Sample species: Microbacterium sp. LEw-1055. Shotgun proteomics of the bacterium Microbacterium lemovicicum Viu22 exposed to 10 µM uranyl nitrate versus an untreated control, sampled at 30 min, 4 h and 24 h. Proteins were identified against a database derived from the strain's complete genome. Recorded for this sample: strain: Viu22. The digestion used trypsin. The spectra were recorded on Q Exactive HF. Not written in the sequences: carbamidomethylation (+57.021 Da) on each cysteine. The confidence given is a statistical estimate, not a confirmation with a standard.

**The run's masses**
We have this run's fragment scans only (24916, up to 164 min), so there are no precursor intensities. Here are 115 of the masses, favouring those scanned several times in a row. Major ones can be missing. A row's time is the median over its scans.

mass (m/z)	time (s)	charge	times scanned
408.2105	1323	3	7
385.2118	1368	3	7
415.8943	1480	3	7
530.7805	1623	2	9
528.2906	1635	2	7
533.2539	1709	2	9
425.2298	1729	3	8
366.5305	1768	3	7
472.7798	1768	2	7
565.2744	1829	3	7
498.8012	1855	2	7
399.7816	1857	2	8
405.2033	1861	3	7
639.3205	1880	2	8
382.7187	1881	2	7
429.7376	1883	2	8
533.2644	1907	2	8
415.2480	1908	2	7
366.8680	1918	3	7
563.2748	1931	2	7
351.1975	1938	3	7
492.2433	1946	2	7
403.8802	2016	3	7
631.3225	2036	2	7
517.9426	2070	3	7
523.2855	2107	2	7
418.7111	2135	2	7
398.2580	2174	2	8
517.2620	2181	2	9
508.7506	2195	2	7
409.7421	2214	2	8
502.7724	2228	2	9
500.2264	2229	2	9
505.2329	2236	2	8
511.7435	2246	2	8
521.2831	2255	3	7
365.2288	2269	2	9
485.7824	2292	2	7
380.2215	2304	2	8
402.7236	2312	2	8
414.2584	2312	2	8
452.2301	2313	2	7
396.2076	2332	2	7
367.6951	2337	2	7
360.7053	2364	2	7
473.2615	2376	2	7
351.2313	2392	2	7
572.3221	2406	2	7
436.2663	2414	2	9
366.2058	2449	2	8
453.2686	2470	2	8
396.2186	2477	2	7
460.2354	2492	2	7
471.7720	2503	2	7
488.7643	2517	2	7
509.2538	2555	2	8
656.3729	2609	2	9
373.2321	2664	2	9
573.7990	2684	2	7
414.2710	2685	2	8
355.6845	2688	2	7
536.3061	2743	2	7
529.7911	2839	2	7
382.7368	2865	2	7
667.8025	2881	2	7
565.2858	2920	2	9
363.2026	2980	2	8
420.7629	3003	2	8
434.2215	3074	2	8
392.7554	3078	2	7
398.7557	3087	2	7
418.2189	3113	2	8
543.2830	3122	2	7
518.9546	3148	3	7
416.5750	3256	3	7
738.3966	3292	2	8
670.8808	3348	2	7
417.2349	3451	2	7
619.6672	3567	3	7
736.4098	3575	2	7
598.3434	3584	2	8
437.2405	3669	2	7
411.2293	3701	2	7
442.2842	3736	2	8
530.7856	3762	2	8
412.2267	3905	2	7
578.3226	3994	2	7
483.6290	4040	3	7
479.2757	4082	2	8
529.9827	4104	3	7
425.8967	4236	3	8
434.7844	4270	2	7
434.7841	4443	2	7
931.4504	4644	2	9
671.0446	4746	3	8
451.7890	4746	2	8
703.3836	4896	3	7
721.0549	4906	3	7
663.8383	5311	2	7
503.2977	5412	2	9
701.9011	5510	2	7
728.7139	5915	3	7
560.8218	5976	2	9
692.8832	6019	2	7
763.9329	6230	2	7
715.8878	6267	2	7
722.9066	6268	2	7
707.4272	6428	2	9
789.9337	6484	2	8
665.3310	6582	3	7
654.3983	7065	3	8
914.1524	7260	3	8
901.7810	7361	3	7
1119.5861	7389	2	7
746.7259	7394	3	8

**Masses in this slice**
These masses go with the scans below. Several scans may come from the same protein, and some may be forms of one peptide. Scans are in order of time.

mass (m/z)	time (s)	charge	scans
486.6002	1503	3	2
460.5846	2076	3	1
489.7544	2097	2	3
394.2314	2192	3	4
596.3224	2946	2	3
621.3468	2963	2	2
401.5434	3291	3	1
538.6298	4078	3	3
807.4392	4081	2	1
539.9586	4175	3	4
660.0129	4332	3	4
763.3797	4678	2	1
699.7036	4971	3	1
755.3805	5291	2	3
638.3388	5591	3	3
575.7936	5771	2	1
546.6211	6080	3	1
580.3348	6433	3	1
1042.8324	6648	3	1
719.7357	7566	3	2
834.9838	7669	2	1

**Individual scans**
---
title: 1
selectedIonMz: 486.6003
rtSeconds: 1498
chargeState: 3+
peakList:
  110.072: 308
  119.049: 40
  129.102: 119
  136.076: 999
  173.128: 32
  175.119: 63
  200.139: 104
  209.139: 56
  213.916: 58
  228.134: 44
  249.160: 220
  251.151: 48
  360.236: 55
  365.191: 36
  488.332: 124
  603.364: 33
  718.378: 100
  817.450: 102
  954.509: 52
ID: YINIHVDDKGKR
Confidence: high
Explained peaks: immonium H 110.07; immonium Y 136.08; y1 175.12; IN-CO internal 200.14; IN internal 228.13; a2 249.16; IH internal 251.15; y3 360.24; NIH internal 365.19; y4 488.33; y5 603.36; y6 718.38; y7 817.45; y8 954.51

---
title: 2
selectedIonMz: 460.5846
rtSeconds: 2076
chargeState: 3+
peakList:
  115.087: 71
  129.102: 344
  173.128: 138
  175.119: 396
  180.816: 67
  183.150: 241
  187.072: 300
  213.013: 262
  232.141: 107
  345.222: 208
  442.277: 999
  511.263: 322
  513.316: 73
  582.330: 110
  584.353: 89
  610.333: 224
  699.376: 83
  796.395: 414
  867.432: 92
ID: RPAEGVADAAPIGR
Confidence: high
Explained peaks: y1 175.12; EG internal 187.07; y2 232.14; y3 345.22; y4 442.28; b5 511.26; y5 513.32; y6 584.35; b6 610.33; y7 699.38; b8 796.40; b9 867.43

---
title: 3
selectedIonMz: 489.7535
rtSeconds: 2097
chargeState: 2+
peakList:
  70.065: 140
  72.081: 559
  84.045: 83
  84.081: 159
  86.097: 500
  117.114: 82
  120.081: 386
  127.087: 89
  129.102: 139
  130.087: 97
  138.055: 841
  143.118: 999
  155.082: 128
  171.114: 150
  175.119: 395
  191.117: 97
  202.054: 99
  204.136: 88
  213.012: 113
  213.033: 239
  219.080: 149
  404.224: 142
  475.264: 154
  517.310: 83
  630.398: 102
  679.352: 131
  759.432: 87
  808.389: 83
ID: AVEGFAGTAR
Confidence: high
Explained peaks: immonium V 72.08; immonium E-H2O 84.05; immonium F 120.08; a2 143.12; b2 171.11; y1 175.12; y4 404.22; y5 475.26; y7 679.35; y8 808.39

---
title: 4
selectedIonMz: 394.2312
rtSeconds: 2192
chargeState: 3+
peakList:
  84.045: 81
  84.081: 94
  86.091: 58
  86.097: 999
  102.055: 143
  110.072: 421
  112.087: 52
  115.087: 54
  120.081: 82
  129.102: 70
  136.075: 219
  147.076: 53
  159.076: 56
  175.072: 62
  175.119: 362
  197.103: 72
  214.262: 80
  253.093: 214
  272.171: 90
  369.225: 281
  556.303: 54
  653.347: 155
ID: SSGRPLTLPPR
Confidence: fairly high
Explained peaks: immonium L/I 86.10; immonium R-NH3 112.09; a2 147.08; b2 175.07; y1 175.12; y2 272.17; y3 369.23

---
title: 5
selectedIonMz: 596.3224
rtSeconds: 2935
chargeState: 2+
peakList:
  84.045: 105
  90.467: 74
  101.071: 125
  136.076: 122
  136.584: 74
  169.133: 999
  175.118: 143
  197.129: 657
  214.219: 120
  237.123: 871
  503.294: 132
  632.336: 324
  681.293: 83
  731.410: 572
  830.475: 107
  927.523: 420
ID: TYPVVETVQR
Confidence: high
Explained peaks: immonium E-H2O 84.05; immonium Q 101.07; immonium Y 136.08; PV-CO internal 169.13; y1 175.12; PV internal 197.13; a2 237.12; y4 503.29; y5 632.34; y6 731.41; y7 830.48; y8 927.52

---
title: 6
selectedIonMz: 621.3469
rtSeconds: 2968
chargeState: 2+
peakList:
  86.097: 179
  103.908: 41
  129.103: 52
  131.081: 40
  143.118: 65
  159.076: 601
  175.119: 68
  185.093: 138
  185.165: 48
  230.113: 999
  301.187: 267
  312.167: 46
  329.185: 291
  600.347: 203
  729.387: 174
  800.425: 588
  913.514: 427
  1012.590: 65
ID: TGAVIAETAVGPR
Confidence: high
Explained peaks: immonium L/I 86.10; a2 131.08; b2 159.08; y1 175.12; b3 230.11; a4 301.19; y3-NH3 312.17; b4 329.19; y6 600.35; y7 729.39; y8 800.43; y10 1012.59

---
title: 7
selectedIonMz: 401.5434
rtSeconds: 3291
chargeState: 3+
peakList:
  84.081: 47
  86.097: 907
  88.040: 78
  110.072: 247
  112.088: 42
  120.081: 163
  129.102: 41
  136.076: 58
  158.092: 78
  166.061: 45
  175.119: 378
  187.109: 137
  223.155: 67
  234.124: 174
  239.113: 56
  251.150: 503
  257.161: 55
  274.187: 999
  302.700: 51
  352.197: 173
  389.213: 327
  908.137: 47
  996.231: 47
ID: LHTFSDLDVR
Confidence: high
Explained peaks: immonium L/I 86.10; immonium D 88.04; immonium H 110.07; immonium R-NH3 112.09; immonium F 120.08; y1-NH3 158.09; y1 175.12; a2 223.16; HT internal 239.11; b2 251.15; y2-NH3 257.16; y2 274.19; b3 352.20; y3 389.21

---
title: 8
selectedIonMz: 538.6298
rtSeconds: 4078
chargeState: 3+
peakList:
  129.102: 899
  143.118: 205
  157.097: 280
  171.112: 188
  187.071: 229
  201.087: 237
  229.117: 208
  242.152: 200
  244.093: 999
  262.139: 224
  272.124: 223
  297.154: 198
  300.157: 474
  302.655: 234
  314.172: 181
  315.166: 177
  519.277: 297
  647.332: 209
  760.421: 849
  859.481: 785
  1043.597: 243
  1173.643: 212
ID: VGDAVEALVLQKEDK
Confidence: high
Explained peaks: a2 129.10; AV-CO internal 143.12; b2 157.10; AV internal 171.11; DA internal 187.07; EA internal 201.09; VE internal 229.12; LQ internal 242.15; GDA internal 244.09; y2 262.14; b3 272.12; AVE internal 300.16; EAL internal 314.17; y5-H2O^2+ 315.17; y4 519.28; y5 647.33; y6 760.42; y7 859.48; y9 1043.60

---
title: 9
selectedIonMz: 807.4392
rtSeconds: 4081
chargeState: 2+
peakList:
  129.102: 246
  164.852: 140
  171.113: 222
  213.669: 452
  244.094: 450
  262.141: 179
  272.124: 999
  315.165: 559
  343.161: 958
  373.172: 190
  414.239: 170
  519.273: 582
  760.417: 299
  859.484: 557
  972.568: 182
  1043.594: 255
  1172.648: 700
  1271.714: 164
Same neutral mass as scan 8, at another charge and at about the same time. The peaks in common include scan 8's b3, y2, y4, y6, y7 and y9.
ID: VGDAVEALVLQKEDK
Confidence: high
Explained peaks: a2 129.10; AV internal 171.11; GDA internal 244.09; y2 262.14; b3 272.12; a4 315.17; b4 343.16; y3-H2O 373.17; y4 519.27; y6 760.42; y7 859.48; y8 972.57; y9 1043.59; y10 1172.65; y11 1271.71

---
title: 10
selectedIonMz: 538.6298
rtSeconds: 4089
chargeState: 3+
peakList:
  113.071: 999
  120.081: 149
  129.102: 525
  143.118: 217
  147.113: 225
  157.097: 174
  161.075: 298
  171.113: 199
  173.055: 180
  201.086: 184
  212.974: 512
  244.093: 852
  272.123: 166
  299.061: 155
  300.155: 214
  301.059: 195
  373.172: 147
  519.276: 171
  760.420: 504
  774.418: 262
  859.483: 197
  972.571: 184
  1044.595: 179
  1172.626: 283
Same precursor as scan 8 and at about the same time. Recurring here: that scan's b2, b3, y4, y6 and y7.
ID: VGDAVEALVLQKEDK
Confidence: high
Explained peaks: a2 129.10; y1 147.11; b2 157.10; GDA internal 244.09; b3 272.12; AVE internal 300.16; y3-H2O 373.17; y4 519.28; y6 760.42; y7 859.48; y8 972.57

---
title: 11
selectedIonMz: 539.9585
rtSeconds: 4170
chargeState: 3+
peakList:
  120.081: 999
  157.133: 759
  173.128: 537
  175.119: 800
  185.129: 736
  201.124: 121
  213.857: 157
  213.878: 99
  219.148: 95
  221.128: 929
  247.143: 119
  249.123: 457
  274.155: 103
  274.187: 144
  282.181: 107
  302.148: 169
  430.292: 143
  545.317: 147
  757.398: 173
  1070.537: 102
ID: IATFVSIEPDDVRR
Confidence: fairly high
Explained peaks: immonium F 120.08; a2 157.13; SI-CO internal 173.13; y1 175.12; b2 185.13; SI internal 201.12; FV-CO internal 219.15; TF-CO internal 221.13; FV internal 247.14; TF internal 249.12; y3 430.29; y4 545.32; y6 757.40

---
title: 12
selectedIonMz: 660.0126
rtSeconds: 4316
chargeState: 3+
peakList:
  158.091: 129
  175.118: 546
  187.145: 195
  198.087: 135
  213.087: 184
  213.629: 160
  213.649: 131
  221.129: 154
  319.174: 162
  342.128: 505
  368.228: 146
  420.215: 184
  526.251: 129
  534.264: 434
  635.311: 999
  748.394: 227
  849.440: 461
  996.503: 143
ID: LKPDELAGGTFTLTNTGSR
Confidence: fairly high
From: Dihydrolipoamide acetyltransferase component of pyruvate dehydrogenase complex (MTE01_15340, A0A4Y3QKW4, Microbacterium testaceum)
Explained peaks: y1-NH3 158.09; y1 175.12; PD internal 213.09; y3 319.17; PDE internal 342.13; y4 420.22; PDELA internal 526.25; y5 534.26; y6 635.31; y7 748.39; y8 849.44; y9 996.50

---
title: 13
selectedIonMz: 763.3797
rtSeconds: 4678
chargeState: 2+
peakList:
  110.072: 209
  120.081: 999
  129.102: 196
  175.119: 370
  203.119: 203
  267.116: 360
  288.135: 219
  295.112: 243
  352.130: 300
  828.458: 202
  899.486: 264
ID: M(+15.99)FGFQAEGSAPLVR
Confidence: fairly high
Explained peaks: immonium F 120.08; y1 175.12; a2 267.12; b3-CH4SO 288.14; b2 295.11; b3 352.13; y8 828.46; y9 899.49

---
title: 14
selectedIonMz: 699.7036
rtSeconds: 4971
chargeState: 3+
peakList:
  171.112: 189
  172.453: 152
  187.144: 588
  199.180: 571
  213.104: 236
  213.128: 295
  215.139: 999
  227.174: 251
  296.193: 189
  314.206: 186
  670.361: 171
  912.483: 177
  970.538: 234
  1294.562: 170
ID: LLSASNAGDGSLVELTLHSGR
Confidence: low
Explained peaks: a2 199.18; b2 227.17; b3-H2O 296.19; b3 314.21; y6 670.36; y8 912.48

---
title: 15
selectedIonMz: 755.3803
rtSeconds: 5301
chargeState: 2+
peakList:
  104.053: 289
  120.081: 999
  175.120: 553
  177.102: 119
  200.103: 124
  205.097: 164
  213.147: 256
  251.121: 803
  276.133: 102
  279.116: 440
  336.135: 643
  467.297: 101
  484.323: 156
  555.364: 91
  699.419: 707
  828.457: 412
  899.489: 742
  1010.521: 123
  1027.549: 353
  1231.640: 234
Relative to scan 13, this peptide measures about 16.00 Da lighter. Recurring here: scan 13's y1, y8 and y9. Shifted by that mass: scan 13's b2 to 279.12, b3 to 336.14.
ID: MFGFQAEGSAPLVR
Confidence: high
Explained peaks: immonium M 104.05; immonium F 120.08; y1 175.12; FG-CO internal 177.10; QA internal 200.10; FG internal 205.10; a2 251.12; FQ internal 276.13; b2 279.12; b3 336.14; y4-NH3 467.30; y4 484.32; y5 555.36; y7 699.42; y8 828.46; y9 899.49; y10-NH3 1010.52; y10 1027.55; y12 1231.64

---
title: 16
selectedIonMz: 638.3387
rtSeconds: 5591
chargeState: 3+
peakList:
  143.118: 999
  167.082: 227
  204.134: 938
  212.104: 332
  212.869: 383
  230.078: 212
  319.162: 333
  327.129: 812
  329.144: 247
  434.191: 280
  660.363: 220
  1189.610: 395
ID: GLPNDVKPGDFLLIDDGK
Confidence: fairly high
Explained peaks: a2 143.12; y2 204.13; PN internal 212.10; ND internal 230.08; y3 319.16; PND internal 327.13; NDV internal 329.14; y4 434.19; y6 660.36; y11 1189.61

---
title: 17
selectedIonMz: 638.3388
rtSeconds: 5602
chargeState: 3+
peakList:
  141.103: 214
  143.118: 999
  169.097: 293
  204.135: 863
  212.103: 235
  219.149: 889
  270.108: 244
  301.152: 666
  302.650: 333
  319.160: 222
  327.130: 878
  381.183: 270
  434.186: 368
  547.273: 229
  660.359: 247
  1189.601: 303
Same precursor as scan 16 and at about the same time. The peaks in common include that scan's y2, y3, y4, y6 and y11.
ID: GLPNDVKPGDFLLIDDGK
Confidence: fairly high
Explained peaks: a2 143.12; y2 204.14; PN internal 212.10; PGD internal 270.11; y3-H2O 301.15; y3 319.16; PND internal 327.13; y4 434.19; y5 547.27; y6 660.36; y11 1189.60

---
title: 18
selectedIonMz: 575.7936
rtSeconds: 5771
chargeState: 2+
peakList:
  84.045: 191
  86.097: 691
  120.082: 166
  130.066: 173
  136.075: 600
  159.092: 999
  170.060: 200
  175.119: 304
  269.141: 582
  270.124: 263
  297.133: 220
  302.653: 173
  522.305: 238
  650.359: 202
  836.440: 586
ID: QWWQTFVR
Confidence: high
From: Glycine--tRNA ligase (glyQS, A0A2T7WX27, Microbacterium testaceum)
Explained peaks: immonium Q-NH3 84.05; immonium F 120.08; immonium W 159.09; y1 175.12; b2-H2O 297.13; y4 522.31; y5 650.36; y6 836.44

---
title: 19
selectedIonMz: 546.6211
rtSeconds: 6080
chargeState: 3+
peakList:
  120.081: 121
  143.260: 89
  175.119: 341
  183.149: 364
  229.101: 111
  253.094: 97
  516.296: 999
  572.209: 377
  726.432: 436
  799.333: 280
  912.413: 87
ID: NLHDGFDLPLPMIR
Confidence: fairly high
Explained peaks: immonium F 120.08; y1 175.12; PM internal 229.10; HD internal 253.09; y4 516.30; y6 726.43; b7 799.33; b8 912.41

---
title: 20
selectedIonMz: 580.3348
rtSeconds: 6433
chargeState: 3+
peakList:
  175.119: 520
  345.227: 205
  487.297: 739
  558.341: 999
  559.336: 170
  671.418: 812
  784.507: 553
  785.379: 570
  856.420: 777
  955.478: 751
ID: VRDGELDAVILAAAGLR
Confidence: high
Explained peaks: y1 175.12; y3 345.23; y5 487.30; y6 558.34; y7 671.42; y8 784.51; b7 785.38; b8 856.42; b9 955.48

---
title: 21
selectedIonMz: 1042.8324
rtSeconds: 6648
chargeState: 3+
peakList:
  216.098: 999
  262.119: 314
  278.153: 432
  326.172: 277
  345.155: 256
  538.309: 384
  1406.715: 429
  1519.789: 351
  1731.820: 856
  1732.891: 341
ID: SAGFNTALGDEGGFAPDLPSNREGLDFLMK
Confidence: low
Explained peaks: b3 216.10; FN internal 262.12; y2 278.15; PDL internal 326.17; b4-H2O 345.16; y4 538.31; y12 1406.72; y13 1519.79

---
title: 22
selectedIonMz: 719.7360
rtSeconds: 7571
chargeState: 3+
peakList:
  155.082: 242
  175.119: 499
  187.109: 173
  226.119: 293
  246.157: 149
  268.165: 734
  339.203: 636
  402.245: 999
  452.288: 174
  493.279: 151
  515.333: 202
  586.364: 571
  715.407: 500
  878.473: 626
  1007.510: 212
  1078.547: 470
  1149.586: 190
ID: VSVIGLPGALTAAEYEALGVAR
Confidence: high
Explained peaks: PG internal 155.08; y1 175.12; b2 187.11; PGA internal 226.12; y2 246.16; b3-H2O 268.17; LPGA internal 339.20; y4 402.25; y5 515.33; y6 586.36; y7 715.41; y8 878.47; y9 1007.51; y10 1078.55; y11 1149.59

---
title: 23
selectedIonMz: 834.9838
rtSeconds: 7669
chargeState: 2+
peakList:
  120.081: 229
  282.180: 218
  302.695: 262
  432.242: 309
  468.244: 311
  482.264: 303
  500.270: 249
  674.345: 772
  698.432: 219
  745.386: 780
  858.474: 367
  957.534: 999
ID: VSLADLIVLAGNAGVEK
Confidence: fairly high
Explained peaks: b3-H2O 282.18; y4 432.24; b5-H2O 468.24; y7 674.35; y8 745.39; y9 858.47; y10 957.53

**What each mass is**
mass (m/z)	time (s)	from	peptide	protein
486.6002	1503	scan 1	YINIHVDDKGKR	-
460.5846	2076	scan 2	RPAEGVADAAPIGR	-
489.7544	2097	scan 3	AVEGFAGTAR	-
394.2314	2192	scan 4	SSGRPLTLPPR	-
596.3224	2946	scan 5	TYPVVETVQR	-
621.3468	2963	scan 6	TGAVIAETAVGPR	-
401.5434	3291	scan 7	LHTFSDLDVR	-
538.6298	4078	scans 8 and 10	VGDAVEALVLQKEDK	-
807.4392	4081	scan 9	VGDAVEALVLQKEDK	-
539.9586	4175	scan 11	IATFVSIEPDDVRR	-
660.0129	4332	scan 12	LKPDELAGGTFTLTNTGSR	Dihydrolipoamide acetyltransferase component of pyruvate dehydrogenase complex (A0A4Y3QKW4)
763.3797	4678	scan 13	M(+15.99)FGFQAEGSAPLVR	-
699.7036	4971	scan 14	LLSASNAGDGSLVELTLHSGR (uncertain)	-
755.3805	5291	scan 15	MFGFQAEGSAPLVR	-
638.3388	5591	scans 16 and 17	GLPNDVKPGDFLLIDDGK	-
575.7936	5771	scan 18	QWWQTFVR	glyQS
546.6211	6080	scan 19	NLHDGFDLPLPMIR	-
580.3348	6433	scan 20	VRDGELDAVILAAAGLR	-
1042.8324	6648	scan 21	SAGFNTALGDEGGFAPDLPSNREGLDFLMK (uncertain)	-
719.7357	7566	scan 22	VSVIGLPGALTAAEYEALGVAR	-
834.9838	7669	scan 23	VSLADLIVLAGNAGVEK	-